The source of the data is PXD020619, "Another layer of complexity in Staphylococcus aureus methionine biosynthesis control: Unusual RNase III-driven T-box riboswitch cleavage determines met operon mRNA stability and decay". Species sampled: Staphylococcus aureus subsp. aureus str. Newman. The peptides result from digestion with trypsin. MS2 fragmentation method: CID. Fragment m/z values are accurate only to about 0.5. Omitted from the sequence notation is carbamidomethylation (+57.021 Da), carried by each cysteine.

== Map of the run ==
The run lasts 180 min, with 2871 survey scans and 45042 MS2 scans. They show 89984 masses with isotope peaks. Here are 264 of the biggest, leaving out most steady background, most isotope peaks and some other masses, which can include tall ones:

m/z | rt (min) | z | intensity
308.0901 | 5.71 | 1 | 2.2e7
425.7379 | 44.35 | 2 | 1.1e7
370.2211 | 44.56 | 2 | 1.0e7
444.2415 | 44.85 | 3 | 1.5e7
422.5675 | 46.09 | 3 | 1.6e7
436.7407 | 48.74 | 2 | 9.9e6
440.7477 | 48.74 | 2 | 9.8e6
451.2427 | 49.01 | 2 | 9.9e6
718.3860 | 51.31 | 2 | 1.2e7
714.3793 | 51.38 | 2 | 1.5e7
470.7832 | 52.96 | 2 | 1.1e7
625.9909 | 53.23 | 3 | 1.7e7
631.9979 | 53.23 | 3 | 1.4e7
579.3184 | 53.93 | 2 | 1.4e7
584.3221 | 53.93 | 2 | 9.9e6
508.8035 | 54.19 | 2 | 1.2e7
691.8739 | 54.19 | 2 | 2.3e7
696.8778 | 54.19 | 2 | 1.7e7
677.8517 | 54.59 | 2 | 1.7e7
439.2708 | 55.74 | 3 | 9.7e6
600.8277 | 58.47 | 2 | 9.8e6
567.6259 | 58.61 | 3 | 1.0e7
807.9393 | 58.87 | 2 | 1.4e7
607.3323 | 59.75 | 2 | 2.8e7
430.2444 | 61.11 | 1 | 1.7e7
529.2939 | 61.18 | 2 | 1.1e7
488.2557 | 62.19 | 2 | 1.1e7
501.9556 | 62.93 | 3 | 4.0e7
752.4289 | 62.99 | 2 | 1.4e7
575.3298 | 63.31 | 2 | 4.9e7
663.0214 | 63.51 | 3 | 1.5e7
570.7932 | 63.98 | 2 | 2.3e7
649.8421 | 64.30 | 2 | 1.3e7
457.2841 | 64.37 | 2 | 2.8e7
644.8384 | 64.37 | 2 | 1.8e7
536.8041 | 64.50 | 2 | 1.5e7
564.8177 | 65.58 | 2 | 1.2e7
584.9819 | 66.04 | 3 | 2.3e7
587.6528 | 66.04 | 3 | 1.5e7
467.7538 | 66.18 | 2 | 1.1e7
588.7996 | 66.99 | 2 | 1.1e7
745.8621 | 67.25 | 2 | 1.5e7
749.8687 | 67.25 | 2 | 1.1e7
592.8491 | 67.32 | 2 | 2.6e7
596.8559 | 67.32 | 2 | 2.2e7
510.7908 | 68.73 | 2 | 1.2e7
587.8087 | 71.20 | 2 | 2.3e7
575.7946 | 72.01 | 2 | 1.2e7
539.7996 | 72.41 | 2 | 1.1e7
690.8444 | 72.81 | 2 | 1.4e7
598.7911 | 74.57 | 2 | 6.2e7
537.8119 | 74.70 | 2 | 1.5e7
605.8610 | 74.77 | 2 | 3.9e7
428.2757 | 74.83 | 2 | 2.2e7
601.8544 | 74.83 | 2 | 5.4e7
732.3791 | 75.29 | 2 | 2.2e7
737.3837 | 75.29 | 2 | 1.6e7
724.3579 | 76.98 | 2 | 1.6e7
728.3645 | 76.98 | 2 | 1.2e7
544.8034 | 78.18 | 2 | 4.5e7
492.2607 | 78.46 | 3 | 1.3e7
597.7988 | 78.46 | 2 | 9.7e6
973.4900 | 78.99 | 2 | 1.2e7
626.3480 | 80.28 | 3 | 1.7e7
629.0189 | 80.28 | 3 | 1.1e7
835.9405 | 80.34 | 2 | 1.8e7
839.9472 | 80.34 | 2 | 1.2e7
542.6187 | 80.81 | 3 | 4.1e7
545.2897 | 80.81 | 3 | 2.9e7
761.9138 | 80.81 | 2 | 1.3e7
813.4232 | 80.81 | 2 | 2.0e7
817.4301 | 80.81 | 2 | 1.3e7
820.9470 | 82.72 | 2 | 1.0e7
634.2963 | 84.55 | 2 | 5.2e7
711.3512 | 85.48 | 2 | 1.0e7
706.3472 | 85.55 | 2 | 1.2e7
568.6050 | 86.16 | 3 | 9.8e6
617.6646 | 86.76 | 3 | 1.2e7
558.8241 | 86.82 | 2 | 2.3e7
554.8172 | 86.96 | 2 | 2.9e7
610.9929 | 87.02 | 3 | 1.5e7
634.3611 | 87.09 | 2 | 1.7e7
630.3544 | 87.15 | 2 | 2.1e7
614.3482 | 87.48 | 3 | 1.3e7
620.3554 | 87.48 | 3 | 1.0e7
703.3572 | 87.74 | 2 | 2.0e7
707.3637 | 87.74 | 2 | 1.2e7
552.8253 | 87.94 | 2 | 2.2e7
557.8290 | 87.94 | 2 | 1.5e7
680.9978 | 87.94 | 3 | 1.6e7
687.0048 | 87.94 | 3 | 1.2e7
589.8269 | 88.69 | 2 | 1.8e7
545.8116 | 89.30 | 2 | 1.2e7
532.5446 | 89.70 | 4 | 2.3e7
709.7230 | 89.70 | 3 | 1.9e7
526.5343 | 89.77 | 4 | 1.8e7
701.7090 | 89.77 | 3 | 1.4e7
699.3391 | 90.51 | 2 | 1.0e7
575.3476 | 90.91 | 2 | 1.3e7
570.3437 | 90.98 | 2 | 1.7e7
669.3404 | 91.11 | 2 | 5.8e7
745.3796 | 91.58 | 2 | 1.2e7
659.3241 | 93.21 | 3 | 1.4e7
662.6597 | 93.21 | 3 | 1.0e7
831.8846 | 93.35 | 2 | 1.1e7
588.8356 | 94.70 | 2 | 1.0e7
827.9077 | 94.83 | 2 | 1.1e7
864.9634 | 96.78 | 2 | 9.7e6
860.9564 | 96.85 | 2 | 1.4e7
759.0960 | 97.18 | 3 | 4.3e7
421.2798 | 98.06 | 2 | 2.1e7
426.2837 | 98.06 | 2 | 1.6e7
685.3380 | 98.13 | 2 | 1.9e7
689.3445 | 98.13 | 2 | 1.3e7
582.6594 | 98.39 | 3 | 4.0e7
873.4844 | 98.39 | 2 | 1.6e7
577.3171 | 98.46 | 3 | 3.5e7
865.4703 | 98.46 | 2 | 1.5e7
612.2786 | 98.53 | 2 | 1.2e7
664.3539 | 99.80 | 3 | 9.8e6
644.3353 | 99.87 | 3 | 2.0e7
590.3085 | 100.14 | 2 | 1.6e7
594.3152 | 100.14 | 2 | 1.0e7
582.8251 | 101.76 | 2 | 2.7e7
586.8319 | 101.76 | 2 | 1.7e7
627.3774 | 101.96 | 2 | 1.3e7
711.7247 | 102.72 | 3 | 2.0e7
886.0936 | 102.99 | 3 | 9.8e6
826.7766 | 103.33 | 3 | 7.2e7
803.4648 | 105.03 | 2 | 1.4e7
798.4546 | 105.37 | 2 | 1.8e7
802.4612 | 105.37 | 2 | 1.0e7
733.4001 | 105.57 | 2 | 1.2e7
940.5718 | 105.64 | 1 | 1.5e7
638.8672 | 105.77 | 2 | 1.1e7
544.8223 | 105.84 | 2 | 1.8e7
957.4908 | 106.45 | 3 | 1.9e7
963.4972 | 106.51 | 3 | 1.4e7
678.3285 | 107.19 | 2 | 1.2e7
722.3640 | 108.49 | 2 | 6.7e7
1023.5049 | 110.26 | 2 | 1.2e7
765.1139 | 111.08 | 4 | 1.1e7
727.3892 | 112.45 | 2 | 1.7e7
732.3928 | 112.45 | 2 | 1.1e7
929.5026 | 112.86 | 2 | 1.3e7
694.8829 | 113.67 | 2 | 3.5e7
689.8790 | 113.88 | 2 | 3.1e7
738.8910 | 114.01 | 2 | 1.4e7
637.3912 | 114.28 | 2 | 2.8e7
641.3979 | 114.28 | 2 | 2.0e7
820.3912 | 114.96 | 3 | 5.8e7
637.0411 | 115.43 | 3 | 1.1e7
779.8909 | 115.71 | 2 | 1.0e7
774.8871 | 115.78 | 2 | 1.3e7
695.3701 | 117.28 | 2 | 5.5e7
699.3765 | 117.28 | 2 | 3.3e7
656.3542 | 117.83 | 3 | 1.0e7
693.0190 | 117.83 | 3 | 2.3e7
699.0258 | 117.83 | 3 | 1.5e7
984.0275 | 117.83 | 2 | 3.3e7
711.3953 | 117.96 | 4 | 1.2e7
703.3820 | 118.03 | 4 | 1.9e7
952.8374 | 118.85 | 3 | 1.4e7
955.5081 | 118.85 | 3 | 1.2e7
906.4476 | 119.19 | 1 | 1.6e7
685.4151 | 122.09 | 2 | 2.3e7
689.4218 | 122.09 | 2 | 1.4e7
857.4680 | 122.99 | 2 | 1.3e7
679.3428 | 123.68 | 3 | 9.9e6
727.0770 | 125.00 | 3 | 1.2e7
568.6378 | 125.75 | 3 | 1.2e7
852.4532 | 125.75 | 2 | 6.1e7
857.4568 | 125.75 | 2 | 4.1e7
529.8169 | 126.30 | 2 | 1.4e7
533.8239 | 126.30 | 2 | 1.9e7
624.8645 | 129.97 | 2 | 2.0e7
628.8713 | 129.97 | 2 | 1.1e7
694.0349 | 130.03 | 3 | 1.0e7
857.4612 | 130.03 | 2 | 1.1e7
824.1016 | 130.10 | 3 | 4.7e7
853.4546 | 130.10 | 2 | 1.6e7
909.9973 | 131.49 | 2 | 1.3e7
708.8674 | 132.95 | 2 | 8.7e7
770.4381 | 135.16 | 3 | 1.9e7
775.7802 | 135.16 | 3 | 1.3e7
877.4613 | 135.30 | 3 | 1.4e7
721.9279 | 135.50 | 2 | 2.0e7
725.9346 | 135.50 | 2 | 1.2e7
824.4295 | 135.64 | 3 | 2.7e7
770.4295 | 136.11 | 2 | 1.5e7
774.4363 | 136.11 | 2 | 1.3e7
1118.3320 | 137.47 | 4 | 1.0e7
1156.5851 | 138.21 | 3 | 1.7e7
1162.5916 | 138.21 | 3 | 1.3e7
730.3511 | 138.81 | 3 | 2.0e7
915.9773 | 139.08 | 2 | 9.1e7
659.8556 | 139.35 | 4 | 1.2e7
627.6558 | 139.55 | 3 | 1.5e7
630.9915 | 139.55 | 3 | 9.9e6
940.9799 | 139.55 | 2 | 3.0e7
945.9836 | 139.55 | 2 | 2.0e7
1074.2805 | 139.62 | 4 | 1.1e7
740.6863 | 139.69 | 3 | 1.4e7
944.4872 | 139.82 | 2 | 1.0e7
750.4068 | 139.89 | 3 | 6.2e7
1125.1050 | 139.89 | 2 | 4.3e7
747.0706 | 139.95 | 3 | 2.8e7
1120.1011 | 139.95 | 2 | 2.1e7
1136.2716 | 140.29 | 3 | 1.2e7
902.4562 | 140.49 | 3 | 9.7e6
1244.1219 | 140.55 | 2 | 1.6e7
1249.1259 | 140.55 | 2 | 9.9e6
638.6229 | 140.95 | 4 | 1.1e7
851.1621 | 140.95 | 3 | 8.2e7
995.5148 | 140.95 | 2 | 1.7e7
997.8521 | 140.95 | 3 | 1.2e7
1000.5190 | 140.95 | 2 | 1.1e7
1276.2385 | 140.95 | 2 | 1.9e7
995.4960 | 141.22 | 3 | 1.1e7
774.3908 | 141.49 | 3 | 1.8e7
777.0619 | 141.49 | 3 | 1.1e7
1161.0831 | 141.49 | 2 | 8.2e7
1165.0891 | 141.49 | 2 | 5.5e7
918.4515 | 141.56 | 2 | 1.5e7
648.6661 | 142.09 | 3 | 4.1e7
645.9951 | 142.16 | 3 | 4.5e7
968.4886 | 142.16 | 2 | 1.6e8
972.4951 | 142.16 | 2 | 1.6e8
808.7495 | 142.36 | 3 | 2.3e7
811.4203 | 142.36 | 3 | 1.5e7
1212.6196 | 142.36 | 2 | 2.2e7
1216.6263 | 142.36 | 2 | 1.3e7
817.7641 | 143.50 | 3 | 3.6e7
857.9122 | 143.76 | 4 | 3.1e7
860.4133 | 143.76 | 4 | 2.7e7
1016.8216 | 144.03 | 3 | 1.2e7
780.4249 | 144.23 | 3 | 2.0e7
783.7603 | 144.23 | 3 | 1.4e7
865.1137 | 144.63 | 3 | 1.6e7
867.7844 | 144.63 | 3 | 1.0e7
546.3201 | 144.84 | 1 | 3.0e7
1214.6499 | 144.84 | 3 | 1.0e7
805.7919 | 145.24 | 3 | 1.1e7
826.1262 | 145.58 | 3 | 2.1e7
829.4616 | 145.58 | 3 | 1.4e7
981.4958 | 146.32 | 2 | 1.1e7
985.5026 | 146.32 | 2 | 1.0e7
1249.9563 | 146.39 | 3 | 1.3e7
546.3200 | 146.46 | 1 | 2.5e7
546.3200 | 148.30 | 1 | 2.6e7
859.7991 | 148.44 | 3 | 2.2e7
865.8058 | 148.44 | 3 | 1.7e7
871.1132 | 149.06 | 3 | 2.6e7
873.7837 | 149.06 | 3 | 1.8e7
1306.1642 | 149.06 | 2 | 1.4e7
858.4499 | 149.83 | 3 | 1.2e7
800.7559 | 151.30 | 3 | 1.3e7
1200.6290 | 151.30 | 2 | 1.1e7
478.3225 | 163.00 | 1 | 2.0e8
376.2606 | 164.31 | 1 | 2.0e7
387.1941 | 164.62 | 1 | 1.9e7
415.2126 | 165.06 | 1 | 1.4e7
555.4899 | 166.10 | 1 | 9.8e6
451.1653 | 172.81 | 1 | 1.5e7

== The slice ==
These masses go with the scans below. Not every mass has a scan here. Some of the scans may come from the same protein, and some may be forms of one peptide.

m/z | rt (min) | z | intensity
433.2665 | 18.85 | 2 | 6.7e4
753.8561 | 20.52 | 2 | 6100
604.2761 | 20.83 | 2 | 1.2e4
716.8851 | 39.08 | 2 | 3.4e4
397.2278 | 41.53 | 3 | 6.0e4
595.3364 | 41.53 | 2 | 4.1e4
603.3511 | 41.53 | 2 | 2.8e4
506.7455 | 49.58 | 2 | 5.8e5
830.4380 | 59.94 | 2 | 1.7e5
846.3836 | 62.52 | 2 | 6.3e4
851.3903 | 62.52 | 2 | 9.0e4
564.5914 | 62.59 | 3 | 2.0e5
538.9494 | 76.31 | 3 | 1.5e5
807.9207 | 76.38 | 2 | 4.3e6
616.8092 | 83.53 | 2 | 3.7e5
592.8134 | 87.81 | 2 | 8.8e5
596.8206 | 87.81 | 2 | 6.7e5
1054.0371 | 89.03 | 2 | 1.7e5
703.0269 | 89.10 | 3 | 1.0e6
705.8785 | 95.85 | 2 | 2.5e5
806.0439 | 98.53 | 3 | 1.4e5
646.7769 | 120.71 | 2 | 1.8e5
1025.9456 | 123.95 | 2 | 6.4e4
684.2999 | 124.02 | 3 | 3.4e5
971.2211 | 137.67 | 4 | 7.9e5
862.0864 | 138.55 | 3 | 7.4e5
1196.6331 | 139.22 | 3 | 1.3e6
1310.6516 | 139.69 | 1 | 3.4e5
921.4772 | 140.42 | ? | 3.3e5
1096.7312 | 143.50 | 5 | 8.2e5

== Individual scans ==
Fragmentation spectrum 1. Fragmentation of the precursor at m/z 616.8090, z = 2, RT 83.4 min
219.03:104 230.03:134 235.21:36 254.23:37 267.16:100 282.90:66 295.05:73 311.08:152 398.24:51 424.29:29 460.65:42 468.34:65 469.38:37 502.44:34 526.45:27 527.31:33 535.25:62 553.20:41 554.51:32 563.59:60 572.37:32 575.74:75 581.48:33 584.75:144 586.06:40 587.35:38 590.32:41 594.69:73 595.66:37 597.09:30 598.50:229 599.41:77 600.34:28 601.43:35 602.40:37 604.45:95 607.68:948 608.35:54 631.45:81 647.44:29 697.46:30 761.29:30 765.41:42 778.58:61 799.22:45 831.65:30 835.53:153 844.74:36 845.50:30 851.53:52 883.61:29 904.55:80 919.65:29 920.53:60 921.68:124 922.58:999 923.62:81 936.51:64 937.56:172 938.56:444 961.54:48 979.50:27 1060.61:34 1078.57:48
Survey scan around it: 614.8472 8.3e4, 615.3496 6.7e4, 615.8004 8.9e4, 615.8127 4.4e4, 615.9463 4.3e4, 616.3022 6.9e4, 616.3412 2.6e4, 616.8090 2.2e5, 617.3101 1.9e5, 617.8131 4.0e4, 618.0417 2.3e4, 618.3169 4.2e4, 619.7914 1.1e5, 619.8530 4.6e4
Matches: unidentified

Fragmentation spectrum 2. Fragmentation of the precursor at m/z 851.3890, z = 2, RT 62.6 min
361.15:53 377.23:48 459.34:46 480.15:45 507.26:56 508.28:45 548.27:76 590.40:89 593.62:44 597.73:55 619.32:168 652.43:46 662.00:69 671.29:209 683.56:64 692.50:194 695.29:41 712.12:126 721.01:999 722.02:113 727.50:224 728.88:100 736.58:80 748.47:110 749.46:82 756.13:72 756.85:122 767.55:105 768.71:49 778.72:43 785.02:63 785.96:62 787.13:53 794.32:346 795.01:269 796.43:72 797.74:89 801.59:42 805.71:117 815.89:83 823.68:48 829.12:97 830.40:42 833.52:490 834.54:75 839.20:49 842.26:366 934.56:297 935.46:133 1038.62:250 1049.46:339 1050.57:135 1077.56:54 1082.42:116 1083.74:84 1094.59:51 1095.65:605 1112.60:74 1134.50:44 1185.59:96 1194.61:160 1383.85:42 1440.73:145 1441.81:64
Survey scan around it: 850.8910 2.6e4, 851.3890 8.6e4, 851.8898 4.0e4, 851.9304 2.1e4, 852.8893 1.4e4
Matches:
* MNDFVGPVDHGAYNR[+10.0083], probability 99%
Assignments: 727.50 [y6+], 1038.62 [y9+], 1095.65 [y10+], 1194.61 [y11+], 671.29 [y12++], 728.88 [y13++], 361.15 [b3+], 1112.60 [b10+], 1077.56 [y10-H2O+], 1094.59 [b10-H2O+], 480.15 [a4+], 590.40 [y5+ or b5-NH3+]

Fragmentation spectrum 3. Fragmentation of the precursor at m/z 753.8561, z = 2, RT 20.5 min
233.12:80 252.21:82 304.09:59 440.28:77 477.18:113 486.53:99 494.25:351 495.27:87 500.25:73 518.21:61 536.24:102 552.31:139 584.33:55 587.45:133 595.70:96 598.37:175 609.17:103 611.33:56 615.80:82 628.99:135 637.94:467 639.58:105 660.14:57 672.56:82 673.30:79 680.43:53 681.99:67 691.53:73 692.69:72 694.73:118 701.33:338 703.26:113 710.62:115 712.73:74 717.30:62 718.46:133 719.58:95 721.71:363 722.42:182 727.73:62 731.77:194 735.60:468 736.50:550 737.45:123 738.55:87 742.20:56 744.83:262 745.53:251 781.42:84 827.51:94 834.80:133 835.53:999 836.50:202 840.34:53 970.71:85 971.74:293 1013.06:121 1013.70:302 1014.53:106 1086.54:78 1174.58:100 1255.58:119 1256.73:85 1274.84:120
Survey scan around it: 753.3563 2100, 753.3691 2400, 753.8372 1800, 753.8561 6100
Matches:
* TMTSDK[+8.0142]PEDNQPK[+8.0142], probability 99%
Assignments: 252.21 [y2+], 494.25 [y4+], 609.17 [y5+], 835.53 [y7+], 971.74 [y8+], 486.53 [y8++], 1086.54 [y9+], 587.45 [y10++], 1274.84 [y11+], 637.94 [y11++], 233.12 [b2+], 536.24 [b5+], 672.56 [b6+], 1013.70 [b9+], 1255.58 [b11+], 518.21 [b5-H2O+], 744.83 [p-H2O++], 495.27 [y4+ isotope], 836.50 [y7+ isotope], 1014.53 [b9+ isotope], 1256.73 [b11+ isotope]

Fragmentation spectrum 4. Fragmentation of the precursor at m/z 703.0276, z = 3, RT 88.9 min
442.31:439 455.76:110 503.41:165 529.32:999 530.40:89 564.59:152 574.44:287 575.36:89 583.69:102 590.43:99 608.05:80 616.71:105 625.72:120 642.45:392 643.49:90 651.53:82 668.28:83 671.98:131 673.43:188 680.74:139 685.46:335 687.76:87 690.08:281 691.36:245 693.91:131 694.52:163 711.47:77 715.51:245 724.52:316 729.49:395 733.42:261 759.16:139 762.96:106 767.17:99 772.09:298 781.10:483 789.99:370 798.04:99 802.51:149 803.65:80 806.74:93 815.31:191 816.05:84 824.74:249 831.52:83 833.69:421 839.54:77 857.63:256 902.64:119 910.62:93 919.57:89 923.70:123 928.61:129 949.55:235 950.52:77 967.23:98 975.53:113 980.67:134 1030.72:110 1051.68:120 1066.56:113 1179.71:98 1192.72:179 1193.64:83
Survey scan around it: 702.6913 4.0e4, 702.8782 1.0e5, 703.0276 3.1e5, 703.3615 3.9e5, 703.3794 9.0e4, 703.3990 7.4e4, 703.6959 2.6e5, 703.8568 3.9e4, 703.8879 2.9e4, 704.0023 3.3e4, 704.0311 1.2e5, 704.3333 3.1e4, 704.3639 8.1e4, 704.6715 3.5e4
Matches:
* AFDKGTTTEDIAQSISPGLR, probability 99%
Assignments: 442.31 [y4+], 529.32 [y5+], 642.45 [y6+], 729.49 [y7+], 857.63 [y8+], 928.61 [y9+], 693.91 [y13++], 1066.56 [b10+], 590.43 [b11++], 690.08 [b13++], 733.42 [b14++], 789.99 [b15++], 833.69 [b16++], 967.23 [b19++], 711.47 [y7-H2O+], 839.54 [y8-H2O+], 724.52 [b14-H2O++], 781.10 [b15-H2O++], 910.62 [b18++ or y9-H2O+], 530.40 [y5+ isotope]

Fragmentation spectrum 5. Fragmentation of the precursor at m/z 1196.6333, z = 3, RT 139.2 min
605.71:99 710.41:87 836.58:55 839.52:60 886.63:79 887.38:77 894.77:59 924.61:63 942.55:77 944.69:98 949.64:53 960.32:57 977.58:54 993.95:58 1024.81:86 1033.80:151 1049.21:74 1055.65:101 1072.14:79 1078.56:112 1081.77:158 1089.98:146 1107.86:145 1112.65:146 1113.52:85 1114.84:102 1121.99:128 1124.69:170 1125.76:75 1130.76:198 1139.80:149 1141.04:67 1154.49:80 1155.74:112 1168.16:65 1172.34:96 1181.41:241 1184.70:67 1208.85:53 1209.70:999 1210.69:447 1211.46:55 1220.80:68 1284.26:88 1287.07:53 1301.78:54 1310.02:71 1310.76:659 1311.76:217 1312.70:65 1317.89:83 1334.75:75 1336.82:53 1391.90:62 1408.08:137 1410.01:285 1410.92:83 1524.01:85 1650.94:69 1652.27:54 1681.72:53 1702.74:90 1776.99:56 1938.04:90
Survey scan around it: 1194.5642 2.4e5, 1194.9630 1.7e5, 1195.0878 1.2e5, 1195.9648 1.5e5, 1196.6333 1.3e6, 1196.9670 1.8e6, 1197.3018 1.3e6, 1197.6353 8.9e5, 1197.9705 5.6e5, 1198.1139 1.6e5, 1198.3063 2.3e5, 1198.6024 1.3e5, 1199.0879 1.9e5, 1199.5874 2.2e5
Matches:
* FNGQLVDLTK[+8.0142]PLETDGSIEIVTPGSEEALEVLR[+10.0083], probability 90%
Assignments: 710.41 [y6+], 839.52 [y7+], 1055.65 [y9+], 1112.65 [y10+], 1209.70 [y11+], 605.71 [y11++], 1310.76 [y12+], 1410.01 [y13+], 1408.08 [y26++], 1124.69 [b10+], 1334.75 [b12+], 1033.80 [b19++], 1139.80 [b21++], 1702.74 [b32++], 1391.90 [y13-H2O+], 1317.89 [b12-NH3+], 1024.81 [b19-H2O++], 1130.76 [b21-H2O++], 1181.41 [b22-H2O++], 1301.78 [b25-H2O++], 1113.52 [y10+ isotope], 1125.76 [b10+ isotope], 1210.69 [y11+ isotope], 1311.76 [y12+ isotope], 1410.92 [y13+ isotope]

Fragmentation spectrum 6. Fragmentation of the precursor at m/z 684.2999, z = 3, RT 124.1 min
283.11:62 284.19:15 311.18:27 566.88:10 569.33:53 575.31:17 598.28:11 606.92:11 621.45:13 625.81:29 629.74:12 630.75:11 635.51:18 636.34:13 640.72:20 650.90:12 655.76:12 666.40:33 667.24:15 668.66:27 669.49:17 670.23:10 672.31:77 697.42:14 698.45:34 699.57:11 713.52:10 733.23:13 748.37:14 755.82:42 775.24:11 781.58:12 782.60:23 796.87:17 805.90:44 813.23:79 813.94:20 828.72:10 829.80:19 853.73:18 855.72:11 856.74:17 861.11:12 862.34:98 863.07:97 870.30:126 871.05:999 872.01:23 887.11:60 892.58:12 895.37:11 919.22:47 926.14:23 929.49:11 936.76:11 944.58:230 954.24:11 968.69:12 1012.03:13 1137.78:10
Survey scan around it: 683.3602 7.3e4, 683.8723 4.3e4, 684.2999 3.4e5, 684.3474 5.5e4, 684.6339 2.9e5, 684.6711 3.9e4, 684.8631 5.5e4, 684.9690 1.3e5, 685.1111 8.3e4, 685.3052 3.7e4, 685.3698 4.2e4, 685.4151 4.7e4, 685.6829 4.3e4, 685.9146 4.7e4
Matches:
* YFDDDDMWNK[+8.0142]AENMLK[+8.0142], probability 99%
Assignments: 698.45 [y11++], 755.82 [y12++], 813.23 [y13++], 871.05 [y14++], 944.58 [y15++], 311.18 [b2+], 283.11 [a2+], 862.34 [y14-NH3++ or y14-H2O++]

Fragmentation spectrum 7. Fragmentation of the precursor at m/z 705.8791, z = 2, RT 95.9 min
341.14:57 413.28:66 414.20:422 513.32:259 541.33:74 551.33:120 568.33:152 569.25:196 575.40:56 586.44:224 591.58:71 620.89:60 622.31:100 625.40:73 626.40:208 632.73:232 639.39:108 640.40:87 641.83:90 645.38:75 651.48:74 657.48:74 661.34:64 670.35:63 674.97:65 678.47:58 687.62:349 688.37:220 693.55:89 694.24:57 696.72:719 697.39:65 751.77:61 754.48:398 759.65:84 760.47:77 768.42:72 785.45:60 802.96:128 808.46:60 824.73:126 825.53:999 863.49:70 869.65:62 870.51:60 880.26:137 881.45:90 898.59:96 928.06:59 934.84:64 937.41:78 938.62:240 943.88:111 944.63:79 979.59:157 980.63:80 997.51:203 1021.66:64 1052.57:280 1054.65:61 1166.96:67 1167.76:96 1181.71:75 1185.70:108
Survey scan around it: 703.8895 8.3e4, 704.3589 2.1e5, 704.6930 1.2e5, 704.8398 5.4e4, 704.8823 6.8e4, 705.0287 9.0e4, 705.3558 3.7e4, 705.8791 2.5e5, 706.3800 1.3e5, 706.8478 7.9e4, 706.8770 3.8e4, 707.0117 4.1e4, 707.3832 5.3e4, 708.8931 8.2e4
Matches:
* AGTENLAQIVGMAK[+8.0142], probability 99%
Assignments: 414.20 [y4+], 513.32 [y5+], 626.40 [y6+], 754.48 [y7+], 825.53 [y8+], 413.28 [y8++], 938.62 [y9+], 1052.57 [y10+], 1181.71 [y11+], 641.83 [y12++], 670.35 [y13++], 586.44 [b6+], 657.48 [b7+], 785.45 [b8+], 898.59 [b9+], 997.51 [b10+], 1054.65 [b11+], 1185.70 [b12+], 808.46 [y8-NH3+], 341.14 [b4-H2O+], 568.33 [b6-H2O+], 569.25 [b6-NH3+], 639.39 [b7-H2O+], 768.42 [b8-NH3+], 979.59 [b10-H2O+], 696.72 [p-H2O++], 980.63 [b10-H2O+ isotope]

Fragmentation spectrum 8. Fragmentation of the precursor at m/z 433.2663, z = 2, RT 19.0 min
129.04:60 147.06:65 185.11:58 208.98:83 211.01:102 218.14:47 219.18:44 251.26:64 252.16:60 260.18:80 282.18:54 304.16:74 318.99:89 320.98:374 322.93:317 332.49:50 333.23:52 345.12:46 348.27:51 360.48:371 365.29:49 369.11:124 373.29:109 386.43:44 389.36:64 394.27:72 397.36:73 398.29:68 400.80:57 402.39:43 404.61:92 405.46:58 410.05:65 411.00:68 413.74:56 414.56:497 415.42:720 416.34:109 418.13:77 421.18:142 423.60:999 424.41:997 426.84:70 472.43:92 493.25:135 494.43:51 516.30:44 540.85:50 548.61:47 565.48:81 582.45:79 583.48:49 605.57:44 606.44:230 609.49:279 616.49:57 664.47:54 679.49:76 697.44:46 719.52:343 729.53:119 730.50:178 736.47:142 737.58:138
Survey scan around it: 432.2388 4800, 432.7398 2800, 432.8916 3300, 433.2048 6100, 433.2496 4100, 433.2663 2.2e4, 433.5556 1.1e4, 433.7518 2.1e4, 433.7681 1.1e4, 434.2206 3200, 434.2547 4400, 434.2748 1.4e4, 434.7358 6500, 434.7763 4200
Matches:
* GAQHVIIK, probability 99%
Assignments: 260.18 [y2+], 373.29 [y3+], 472.43 [y4+], 609.49 [y5+], 737.58 [y6+], 129.04 [b2+], 394.27 [b4+], 493.25 [b5+], 606.44 [b6+], 719.52 [b7+], 360.48 [b7++], 494.43 [b5+ isotope]

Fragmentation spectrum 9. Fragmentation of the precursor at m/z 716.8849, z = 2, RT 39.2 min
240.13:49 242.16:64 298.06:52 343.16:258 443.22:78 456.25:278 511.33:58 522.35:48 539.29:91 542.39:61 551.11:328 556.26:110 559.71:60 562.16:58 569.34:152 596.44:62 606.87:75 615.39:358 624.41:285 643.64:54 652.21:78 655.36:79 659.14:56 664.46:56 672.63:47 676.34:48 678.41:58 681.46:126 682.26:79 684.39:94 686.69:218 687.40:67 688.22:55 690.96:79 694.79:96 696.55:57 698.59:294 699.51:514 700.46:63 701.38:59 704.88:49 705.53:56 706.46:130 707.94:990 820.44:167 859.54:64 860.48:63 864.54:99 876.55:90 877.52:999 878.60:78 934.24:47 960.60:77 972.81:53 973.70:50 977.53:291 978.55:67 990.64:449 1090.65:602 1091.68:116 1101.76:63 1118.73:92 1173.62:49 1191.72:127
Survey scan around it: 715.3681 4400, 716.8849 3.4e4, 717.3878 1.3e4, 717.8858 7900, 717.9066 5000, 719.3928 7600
Matches:
* ANEQLGNHIITSK[+8.0142], probability 99%
Assignments: 242.16 [y2+], 343.16 [y3+], 456.25 [y4+], 569.34 [y5+], 706.46 [y6+], 820.44 [y7+], 877.52 [y8+], 990.64 [y9+], 1118.73 [y10+], 624.41 [y11++], 681.46 [y12++], 443.22 [b4+], 556.26 [b5+], 864.54 [b8+], 977.53 [b9+], 1090.65 [b10+], 1191.72 [b11+], 859.54 [y8-H2O+], 1101.76 [y10-NH3+], 615.39 [y11-H2O++], 298.06 [b3-NH3+], 539.29 [b5-NH3+], 960.60 [b9-NH3+], 1173.62 [b11-H2O+], 707.94 [p-H2O++], 878.60 [y8+ isotope], 978.55 [b9+ isotope], 1091.68 [b10+ isotope]

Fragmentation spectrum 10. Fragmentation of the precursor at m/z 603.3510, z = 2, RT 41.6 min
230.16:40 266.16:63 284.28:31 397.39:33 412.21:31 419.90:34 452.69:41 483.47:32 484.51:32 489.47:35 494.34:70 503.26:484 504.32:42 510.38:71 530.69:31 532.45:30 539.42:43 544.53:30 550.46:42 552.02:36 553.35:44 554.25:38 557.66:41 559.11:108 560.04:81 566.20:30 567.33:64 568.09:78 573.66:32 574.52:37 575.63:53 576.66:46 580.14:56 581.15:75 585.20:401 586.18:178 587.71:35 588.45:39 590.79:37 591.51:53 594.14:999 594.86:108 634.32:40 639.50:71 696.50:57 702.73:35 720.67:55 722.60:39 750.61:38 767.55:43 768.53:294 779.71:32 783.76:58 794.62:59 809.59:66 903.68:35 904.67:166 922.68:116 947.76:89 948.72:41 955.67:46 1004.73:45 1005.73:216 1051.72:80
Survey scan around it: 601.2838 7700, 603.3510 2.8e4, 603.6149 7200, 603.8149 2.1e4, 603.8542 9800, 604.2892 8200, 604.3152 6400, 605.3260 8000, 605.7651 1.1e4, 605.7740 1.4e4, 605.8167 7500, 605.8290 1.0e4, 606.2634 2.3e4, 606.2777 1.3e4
Matches:
* SLTK[+8.0142]EELIEK[+8.0142], probability 99%
Assignments: 397.39 [y3+], 510.38 [y4+], 639.50 [y5+], 768.53 [y6+], 904.67 [y7+], 1005.73 [y8+], 503.26 [y8++], 696.50 [b6+], 809.59 [b7+], 922.68 [b8+], 1051.72 [b9+], 750.61 [y6-H2O+], 550.46 [b5-NH3+], 539.42 [a5+], 594.14 [p-H2O++]

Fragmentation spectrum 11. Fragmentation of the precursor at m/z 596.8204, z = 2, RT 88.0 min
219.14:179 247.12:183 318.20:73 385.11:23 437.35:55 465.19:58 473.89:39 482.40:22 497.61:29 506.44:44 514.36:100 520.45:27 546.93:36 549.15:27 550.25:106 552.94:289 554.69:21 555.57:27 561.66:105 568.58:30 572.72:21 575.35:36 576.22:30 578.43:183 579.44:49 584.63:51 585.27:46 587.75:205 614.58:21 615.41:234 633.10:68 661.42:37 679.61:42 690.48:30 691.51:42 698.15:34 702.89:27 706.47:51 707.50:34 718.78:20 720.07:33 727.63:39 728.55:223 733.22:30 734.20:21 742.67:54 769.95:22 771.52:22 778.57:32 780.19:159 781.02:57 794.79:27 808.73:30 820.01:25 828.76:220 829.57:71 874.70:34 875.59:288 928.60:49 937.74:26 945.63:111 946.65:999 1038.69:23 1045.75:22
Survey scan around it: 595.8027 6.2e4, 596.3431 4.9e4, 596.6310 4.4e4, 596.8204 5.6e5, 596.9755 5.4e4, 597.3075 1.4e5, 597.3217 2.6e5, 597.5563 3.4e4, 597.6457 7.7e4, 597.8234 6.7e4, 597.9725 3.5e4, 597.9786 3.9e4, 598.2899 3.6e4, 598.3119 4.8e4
Matches:
* FVAFLTEETK[+8.0142], probability 99%
Assignments: 514.36 [y4+], 615.41 [y5+], 728.55 [y6+], 875.59 [y7+], 946.65 [y8+], 1045.75 [y9+], 247.12 [b2+], 318.20 [b3+], 578.43 [b5+], 679.61 [b6+], 937.74 [b8+], 1038.69 [b9+], 928.60 [y8-H2O+], 661.42 [b6-H2O+], 219.14 [a2+], 437.35 [a4+], 587.75 [p-H2O++], 579.44 [b5+ isotope]

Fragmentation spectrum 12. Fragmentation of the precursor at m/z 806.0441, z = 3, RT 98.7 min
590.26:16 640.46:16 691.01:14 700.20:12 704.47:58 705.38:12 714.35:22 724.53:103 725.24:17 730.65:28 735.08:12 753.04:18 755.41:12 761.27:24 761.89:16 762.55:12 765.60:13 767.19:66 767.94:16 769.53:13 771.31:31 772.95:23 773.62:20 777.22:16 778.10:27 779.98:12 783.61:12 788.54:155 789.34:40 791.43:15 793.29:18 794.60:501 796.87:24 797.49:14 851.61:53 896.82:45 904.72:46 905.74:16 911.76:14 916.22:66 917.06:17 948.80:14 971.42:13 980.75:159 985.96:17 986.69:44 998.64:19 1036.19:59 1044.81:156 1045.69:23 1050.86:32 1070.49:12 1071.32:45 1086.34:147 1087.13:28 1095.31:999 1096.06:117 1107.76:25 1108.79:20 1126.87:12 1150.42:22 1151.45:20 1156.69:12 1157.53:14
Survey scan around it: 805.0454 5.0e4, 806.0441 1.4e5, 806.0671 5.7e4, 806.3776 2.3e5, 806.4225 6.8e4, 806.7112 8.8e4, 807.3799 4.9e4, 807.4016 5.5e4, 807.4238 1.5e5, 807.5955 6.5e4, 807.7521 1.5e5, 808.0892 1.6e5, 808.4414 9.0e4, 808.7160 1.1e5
Matches:
* VQTQEEFFYTFNELHQNNK, probability 99%
Assignments: 704.47 [y11++], 778.10 [y12++], 851.61 [y13++], 916.22 [y14++], 980.75 [y15++], 1044.81 [y16++], 1095.31 [y17++], 724.53 [y17-H2O+++], 1086.34 [y17-H2O++ or y17-NH3++]

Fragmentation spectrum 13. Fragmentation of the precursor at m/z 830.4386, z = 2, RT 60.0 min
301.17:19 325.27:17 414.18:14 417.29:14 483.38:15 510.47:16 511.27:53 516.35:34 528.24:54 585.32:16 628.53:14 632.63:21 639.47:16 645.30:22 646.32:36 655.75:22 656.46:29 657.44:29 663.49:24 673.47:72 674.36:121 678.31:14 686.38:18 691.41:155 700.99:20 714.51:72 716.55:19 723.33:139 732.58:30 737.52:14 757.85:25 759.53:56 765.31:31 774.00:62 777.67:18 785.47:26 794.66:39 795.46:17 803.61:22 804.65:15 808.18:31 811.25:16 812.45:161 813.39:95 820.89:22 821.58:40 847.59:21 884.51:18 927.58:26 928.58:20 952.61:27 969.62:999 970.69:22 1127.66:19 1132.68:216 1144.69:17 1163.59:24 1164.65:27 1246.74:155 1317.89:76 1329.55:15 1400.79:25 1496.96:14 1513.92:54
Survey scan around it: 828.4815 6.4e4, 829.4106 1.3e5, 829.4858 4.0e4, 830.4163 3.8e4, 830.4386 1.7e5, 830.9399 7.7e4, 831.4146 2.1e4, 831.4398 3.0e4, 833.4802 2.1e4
Matches:
* ITQANYPLNEGQAIK, probability 99%
Assignments: 516.35 [y5+], 645.30 [y6+], 759.53 [y7+], 969.62 [y9+], 1132.68 [y10+], 1246.74 [y11+], 1317.89 [y12+], 723.33 [y13++], 774.00 [y14++], 528.24 [b5+], 691.41 [b6+], 1400.79 [b13+], 1513.92 [b14+], 952.61 [y9-NH3+], 714.51 [y13-H2O++], 325.27 [b3-H2O+], 511.27 [b5-NH3+], 673.47 [b6-H2O+], 674.36 [b6-NH3+], 663.49 [a6+], 821.58 [p-H2O++], 970.69 [y9+ isotope]

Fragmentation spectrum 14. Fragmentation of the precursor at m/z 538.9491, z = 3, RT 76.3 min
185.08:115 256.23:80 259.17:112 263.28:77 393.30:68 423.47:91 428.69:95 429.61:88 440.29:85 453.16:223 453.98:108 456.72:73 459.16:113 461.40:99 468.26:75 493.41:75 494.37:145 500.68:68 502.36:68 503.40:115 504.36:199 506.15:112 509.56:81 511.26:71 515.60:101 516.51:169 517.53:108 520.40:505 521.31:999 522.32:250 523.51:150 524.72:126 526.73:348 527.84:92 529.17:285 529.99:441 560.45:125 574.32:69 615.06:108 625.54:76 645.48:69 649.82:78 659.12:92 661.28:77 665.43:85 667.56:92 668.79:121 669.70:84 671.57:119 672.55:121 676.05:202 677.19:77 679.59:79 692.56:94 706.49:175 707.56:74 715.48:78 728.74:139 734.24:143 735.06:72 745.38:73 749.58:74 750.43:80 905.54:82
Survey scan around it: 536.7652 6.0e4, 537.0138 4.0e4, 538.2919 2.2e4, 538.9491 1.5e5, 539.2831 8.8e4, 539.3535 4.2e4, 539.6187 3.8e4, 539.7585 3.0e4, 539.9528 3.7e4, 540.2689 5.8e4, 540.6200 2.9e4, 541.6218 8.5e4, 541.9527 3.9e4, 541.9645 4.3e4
Matches:
* NALIIEDTGDNNVVK, probability 90%
Assignments: 459.16 [y4+], 745.38 [y7+], 659.12 [y12++], 715.48 [y13++], 521.31 [b10++], 649.82 [y12-H2O++]

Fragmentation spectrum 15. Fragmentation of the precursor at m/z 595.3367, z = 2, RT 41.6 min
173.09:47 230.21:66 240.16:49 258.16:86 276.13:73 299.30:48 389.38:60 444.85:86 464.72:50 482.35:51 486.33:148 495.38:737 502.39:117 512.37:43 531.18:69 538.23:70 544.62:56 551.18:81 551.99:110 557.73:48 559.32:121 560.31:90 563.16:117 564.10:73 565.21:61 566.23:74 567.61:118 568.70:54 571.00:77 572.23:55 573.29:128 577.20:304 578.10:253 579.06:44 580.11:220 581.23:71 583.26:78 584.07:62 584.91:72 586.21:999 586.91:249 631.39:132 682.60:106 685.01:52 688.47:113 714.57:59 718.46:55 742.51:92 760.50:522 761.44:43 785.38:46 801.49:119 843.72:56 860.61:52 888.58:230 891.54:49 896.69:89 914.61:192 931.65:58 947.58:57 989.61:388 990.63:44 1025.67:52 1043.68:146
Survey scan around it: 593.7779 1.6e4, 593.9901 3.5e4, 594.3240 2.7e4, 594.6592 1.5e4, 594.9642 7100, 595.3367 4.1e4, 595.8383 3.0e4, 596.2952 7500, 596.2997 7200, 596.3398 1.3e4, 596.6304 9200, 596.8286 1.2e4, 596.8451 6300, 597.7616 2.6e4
Relative to scan 10, this peptide measures about 16.03 Da lighter. Moved by the same mass, divided by the ion's charge: that scan's y7+ to 888.58, y8+ to 989.61, y8++ to 495.38.
Matches:
* SLTKEELIEK, probability 99%
Assignments: 276.13 [y2+], 389.38 [y3+], 502.39 [y4+], 631.39 [y5+], 760.50 [y6+], 888.58 [y7+], 444.85 [y7++], 989.61 [y8+], 495.38 [y8++], 551.99 [y9++], 559.32 [b5+], 688.47 [b6+], 801.49 [b7+], 914.61 [b8+], 1043.68 [b9+], 258.16 [y2-H2O+], 742.51 [y6-H2O+], 486.33 [y8-H2O++], 1025.67 [b9-H2O+], 173.09 [a2+], 586.21 [p-H2O++], 761.44 [y6+ isotope], 990.63 [y8+ isotope]

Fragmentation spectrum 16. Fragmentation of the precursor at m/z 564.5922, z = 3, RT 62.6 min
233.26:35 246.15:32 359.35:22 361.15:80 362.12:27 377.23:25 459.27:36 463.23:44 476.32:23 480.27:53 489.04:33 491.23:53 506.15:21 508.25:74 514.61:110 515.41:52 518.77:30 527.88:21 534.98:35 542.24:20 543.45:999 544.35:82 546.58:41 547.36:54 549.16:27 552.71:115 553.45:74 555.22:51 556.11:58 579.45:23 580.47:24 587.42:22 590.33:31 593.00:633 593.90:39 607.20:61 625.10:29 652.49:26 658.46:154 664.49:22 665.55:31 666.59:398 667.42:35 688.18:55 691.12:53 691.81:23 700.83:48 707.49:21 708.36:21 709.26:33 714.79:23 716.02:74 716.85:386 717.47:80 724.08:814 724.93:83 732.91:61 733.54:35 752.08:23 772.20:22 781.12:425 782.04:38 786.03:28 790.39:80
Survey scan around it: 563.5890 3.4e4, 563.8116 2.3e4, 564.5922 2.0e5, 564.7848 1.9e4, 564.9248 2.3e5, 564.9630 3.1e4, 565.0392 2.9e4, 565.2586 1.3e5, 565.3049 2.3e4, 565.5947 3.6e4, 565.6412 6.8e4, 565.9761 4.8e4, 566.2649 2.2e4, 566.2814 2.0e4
Relative to scan 2, this peptide measures about 10.01 Da lighter. The peaks in common include scan 2's b3+. Moved by the same mass, divided by the ion's charge: scan 2's y6+ to 717.47, y12++ to 666.59, y13++ to 724.08.
Matches:
* MNDFVGPVDHGAYNR, probability 99%
Assignments: 717.47 [y6+], 514.61 [y9++], 543.45 [y10++], 593.00 [y11++], 666.59 [y12++], 724.08 [y13++], 781.12 [y14++], 246.15 [b2+], 361.15 [b3+], 508.25 [b4+], 607.20 [b5+], 362.12 [b3+ isotope]

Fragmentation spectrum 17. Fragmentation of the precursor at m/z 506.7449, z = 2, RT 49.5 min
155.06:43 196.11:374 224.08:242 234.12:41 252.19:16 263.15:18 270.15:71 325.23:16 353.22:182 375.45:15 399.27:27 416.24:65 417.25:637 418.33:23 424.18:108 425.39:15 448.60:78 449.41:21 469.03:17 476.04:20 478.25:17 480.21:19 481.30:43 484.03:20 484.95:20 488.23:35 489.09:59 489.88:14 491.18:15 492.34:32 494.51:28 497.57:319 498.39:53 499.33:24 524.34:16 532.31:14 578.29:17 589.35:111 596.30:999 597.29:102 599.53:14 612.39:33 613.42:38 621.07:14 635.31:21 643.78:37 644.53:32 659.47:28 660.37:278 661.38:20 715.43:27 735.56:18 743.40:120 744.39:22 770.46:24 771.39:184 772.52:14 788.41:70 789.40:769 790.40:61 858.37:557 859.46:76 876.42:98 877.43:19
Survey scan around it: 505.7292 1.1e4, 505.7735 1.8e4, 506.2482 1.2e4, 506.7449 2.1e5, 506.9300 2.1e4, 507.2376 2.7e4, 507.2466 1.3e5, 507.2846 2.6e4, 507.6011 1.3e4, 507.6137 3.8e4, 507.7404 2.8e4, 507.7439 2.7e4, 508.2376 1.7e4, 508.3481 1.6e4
Matches:
* ANR[+10.0083]EDFDK[+8.0142], probability 99%
Assignments: 155.06 [y1+], 270.15 [y2+], 417.25 [y3+], 481.30 [b4+], 596.30 [b5+], 743.40 [b6+], 858.37 [b7+], 399.27 [y3-H2O+], 715.43 [a6+], 497.57 [p-H2O++], 418.33 [y3+ isotope], 597.29 [b5+ isotope], 744.39 [b6+ isotope], 859.46 [b7+ isotope]

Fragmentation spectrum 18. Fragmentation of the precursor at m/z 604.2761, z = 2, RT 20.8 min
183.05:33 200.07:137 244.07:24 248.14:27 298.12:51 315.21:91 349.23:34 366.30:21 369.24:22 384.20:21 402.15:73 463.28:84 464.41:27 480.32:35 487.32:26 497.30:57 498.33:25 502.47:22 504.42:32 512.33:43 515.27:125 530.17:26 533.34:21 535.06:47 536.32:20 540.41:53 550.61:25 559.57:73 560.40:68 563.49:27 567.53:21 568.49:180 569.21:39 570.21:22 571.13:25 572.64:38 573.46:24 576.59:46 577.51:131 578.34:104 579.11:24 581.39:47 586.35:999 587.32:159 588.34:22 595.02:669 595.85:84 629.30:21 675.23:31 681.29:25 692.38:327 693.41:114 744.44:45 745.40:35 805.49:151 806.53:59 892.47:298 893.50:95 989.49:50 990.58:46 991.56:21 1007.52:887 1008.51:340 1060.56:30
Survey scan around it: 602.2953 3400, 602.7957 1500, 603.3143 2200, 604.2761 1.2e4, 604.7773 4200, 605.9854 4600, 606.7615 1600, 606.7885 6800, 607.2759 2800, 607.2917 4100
Matches:
* AQDSLNDNTTK as its M+1 isotope, probability 45%
* AQDSLN[+0.9840]DNTTK, probability 25%
* AQDSLNDN[+0.9840]TTK, probability 15%
Assignments for the first candidate: 248.14 [y2+], 349.23 [y3+], 463.28 [y4+], 578.34 [y5+], 692.38 [y6+], 805.49 [y7+], 892.47 [y8+], 1007.52 [y9+], 568.49 [y10++], 200.07 [b2+], 315.21 [b3+], 402.15 [b4+], 515.27 [b5+], 629.30 [b6+], 744.44 [b7+], 1060.56 [b10+], 989.49 [y9-H2O+], 183.05 [b2-NH3+], 298.12 [b3-NH3+], 384.20 [b4-H2O+], 497.30 [b5-H2O+], 487.32 [a5+], 595.02 [p-H2O++], 464.41 [y4+ isotope], 693.41 [y6+ isotope], 806.53 [y7+ isotope], 893.50 [y8+ isotope], 1008.51 [y9+ isotope]

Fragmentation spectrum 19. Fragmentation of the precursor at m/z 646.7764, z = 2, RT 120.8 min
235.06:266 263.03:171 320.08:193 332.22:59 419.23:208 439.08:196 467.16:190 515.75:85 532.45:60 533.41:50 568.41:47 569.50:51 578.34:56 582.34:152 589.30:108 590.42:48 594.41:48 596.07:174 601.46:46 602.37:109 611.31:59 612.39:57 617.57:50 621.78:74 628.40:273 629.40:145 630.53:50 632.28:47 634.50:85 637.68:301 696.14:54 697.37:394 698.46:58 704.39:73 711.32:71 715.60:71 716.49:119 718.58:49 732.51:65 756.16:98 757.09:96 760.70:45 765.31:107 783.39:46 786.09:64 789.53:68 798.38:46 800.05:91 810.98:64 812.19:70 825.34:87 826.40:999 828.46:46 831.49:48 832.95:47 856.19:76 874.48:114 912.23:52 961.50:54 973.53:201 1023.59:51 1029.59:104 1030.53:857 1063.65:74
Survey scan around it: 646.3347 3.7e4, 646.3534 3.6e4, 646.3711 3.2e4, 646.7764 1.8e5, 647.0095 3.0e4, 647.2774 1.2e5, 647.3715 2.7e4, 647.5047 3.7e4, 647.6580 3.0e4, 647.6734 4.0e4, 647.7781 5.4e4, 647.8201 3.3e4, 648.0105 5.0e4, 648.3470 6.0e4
Matches:
* DFGFEDYSFR[+10.0083], probability 99%
Assignments: 332.22 [y2+], 419.23 [y3+], 582.34 [y4+], 697.37 [y5+], 826.40 [y6+], 973.53 [y7+], 1030.53 [y8+], 515.75 [y8++], 589.30 [y9++], 263.03 [b2+], 320.08 [b3+], 467.16 [b4+], 596.07 [b5+], 711.32 [b6+], 874.48 [b7+], 961.50 [b8+], 578.34 [b5-H2O+], 235.06 [a2+], 637.68 [p-H2O++], 698.46 [y5+ isotope]

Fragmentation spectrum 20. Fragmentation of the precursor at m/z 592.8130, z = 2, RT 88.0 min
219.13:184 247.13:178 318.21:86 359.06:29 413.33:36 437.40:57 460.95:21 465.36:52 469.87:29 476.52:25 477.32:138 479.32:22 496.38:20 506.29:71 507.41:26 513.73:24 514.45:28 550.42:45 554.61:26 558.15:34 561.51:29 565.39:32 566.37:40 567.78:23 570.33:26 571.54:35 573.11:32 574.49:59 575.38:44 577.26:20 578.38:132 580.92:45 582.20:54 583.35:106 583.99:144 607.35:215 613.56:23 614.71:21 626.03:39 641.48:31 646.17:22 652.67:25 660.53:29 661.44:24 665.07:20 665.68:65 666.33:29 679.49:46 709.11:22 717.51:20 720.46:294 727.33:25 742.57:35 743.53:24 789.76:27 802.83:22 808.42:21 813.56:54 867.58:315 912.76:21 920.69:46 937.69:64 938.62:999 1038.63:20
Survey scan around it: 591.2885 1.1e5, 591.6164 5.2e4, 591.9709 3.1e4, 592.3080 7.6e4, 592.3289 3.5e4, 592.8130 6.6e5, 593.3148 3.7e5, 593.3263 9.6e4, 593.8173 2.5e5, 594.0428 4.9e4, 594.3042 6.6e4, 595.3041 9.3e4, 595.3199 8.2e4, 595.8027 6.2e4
Against scan 11, this peptide measures about 8.01 Da lighter. Shared peaks include scan 11's b2+, b3+, b5+, b6+ and b9+. Shifted by that mass: that scan's y4+ to 506.29, y5+ to 607.35, y6+ to 720.46, y7+ to 867.58, y8+ to 938.62.
Matches:
* FVAFLTEETK, probability 99%
Assignments: 506.29 [y4+], 607.35 [y5+], 720.46 [y6+], 867.58 [y7+], 938.62 [y8+], 247.13 [b2+], 318.21 [b3+], 465.36 [b4+], 578.38 [b5+], 679.49 [b6+], 808.42 [b7+], 1038.63 [b9+], 219.13 [a2+], 437.40 [a4+], 550.42 [a5+], 583.99 [p-H2O++], 507.41 [y4+ isotope]

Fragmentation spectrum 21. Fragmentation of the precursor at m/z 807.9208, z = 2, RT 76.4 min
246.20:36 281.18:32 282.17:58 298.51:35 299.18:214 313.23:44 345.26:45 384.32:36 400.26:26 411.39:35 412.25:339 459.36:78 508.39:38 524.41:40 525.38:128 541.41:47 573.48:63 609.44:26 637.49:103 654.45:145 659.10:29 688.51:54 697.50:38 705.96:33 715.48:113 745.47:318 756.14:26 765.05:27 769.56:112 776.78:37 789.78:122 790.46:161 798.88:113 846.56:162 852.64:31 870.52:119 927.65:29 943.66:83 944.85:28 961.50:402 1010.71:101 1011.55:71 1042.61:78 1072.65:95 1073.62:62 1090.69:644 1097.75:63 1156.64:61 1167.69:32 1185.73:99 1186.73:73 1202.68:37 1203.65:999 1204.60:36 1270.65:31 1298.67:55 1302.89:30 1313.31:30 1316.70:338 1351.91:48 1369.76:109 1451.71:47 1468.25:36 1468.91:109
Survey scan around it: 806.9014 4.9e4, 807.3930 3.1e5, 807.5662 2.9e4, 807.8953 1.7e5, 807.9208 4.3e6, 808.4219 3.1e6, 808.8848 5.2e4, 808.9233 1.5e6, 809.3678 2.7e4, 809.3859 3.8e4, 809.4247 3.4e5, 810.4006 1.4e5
The same neutral mass as scan 14, at another charge and at about the same time. Recurring here: scan 14's y4+, y7+, y12++ and y13++.
Matches:
* NALIIEDTGDNNVVK, probability 99%
Assignments: 246.20 [y2+], 345.26 [y3+], 459.36 [y4+], 573.48 [y5+], 688.51 [y6+], 745.47 [y7+], 846.56 [y8+], 961.50 [y9+], 1090.69 [y10+], 1203.65 [y11+], 1316.70 [y12+], 659.10 [y12++], 715.48 [y13++], 299.18 [b3+], 412.25 [b4+], 525.38 [b5+], 654.45 [b6+], 769.56 [b7+], 870.52 [b8+], 927.65 [b9+], 1042.61 [b10+], 1156.64 [b11+], 1270.65 [b12+], 1369.76 [b13+], 1468.91 [b14+], 1185.73 [y11-H2O+], 1298.67 [y12-H2O+], 281.18 [b3-H2O+], 282.17 [b3-NH3+], 508.39 [b5-NH3+], 637.49 [b6-NH3+], 852.64 [b8-H2O+], 1451.71 [b14-NH3+], 384.32 [a4+], 798.88 [p-H2O++], 1186.73 [y11-H2O+ isotope], 1204.60 [y11+ isotope]

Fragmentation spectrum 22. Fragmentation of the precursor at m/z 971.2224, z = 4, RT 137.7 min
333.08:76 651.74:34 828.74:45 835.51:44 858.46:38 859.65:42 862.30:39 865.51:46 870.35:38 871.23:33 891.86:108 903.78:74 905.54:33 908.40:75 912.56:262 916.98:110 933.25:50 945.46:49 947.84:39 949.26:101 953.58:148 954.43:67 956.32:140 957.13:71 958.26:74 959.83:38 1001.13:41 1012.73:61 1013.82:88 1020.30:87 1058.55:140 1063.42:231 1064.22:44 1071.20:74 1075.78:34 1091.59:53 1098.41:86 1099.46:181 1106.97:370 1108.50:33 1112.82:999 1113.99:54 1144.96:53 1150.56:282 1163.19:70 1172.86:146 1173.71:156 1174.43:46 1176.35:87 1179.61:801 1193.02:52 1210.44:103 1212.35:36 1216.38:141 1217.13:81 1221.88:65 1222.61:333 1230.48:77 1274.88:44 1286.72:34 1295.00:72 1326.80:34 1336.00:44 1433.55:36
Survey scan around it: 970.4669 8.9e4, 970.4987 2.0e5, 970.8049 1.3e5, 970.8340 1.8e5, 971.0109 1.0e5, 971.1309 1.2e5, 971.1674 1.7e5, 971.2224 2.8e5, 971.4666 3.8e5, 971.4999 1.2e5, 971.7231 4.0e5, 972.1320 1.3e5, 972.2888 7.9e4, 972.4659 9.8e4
Matches: unidentified

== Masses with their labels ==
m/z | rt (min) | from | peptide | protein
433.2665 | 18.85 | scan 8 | GAQHVIIK | thiD
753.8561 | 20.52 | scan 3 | TMTSDK[+8.0142]PEDNQPK[+8.0142] | Lytic regulatory protein (A0A0H3KE71)
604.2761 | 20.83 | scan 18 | AQDSLNDNTTK as its M+1 isotope (modification uncertain) | Lytic regulatory protein (A0A0H3KE71)
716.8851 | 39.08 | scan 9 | ANEQLGNHIITSK[+8.0142] | cysteine desulfurase (A0A0H3KD37)
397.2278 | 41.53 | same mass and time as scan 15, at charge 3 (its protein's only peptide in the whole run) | SLTKEELIEK | mvaK1 (rests on one peptide)
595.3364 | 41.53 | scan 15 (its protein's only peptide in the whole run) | SLTKEELIEK | mvaK1 (rests on one peptide)
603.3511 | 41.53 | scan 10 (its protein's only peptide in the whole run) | SLTK[+8.0142]EELIEK[+8.0142] | mvaK1 (rests on one peptide)
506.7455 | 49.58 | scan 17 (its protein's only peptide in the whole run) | ANR[+10.0083]EDFDK[+8.0142] | vwb (rests on one peptide)
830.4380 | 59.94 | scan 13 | ITQANYPLNEGQAIK | Threonylcarbamoyladenosine tRNA methylthiotransferase MtaB (A0A9P2YZ13)
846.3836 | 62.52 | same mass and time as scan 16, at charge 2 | MNDFVGPVDHGAYNR | thiD
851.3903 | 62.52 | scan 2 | MNDFVGPVDHGAYNR[+10.0083] | thiD
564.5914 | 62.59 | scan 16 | MNDFVGPVDHGAYNR | thiD
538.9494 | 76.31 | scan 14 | NALIIEDTGDNNVVK | greA
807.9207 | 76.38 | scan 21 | NALIIEDTGDNNVVK | greA
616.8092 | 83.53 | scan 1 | unassigned | -
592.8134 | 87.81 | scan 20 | FVAFLTEETK | thrS
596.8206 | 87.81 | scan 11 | FVAFLTEETK[+8.0142] | thrS
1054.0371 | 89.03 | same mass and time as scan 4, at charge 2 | AFDKGTTTEDIAQSISPGLR | thrS
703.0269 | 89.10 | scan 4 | AFDKGTTTEDIAQSISPGLR | thrS
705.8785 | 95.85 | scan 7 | AGTENLAQIVGMAK[+8.0142] | cysteine desulfurase (A0A0H3KD37)
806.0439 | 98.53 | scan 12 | VQTQEEFFYTFNELHQNNK | dnaA
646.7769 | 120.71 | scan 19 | DFGFEDYSFR[+10.0083] | thrS
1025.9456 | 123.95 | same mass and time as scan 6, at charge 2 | YFDDDDMWNK[+8.0142]AENMLK[+8.0142] | thrS
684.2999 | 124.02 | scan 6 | YFDDDDMWNK[+8.0142]AENMLK[+8.0142] | thrS
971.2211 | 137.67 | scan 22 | unassigned | -
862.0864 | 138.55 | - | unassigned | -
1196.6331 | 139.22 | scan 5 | FNGQLVDLTK[+8.0142]PLETDGSIEIVTPGSEEALEVLR[+10.0083] | thrS
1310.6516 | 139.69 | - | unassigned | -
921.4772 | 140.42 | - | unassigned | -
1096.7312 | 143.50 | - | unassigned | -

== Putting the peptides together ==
- Scans 2, 8 and 16: 2 peptides of pyridoxal kinase (thiD, A0A0H3K777). These scans cover residues 169-176 and 251-265 of its 276 residues.
- Scans 3 and 18: 2 peptides of Lytic regulatory protein (NWMN_2051, A0A0H3KE71). These scans cover residues 340-363 of its 363 residues.
- Scans 4, 5, 6, 11, 19 and 20: 5 peptides of Threonine--tRNA ligase (thrS, A6QHL6). These scans cover residues 15-34, 42-74, 412-421, 433-448 and 527-536 of its 645 residues.
- Scans 7 and 9: 2 peptides of cysteine desulfurase (NWMN_1524, A0A0H3KD37). These scans cover residues 84-96 and 234-247 of its 380 residues.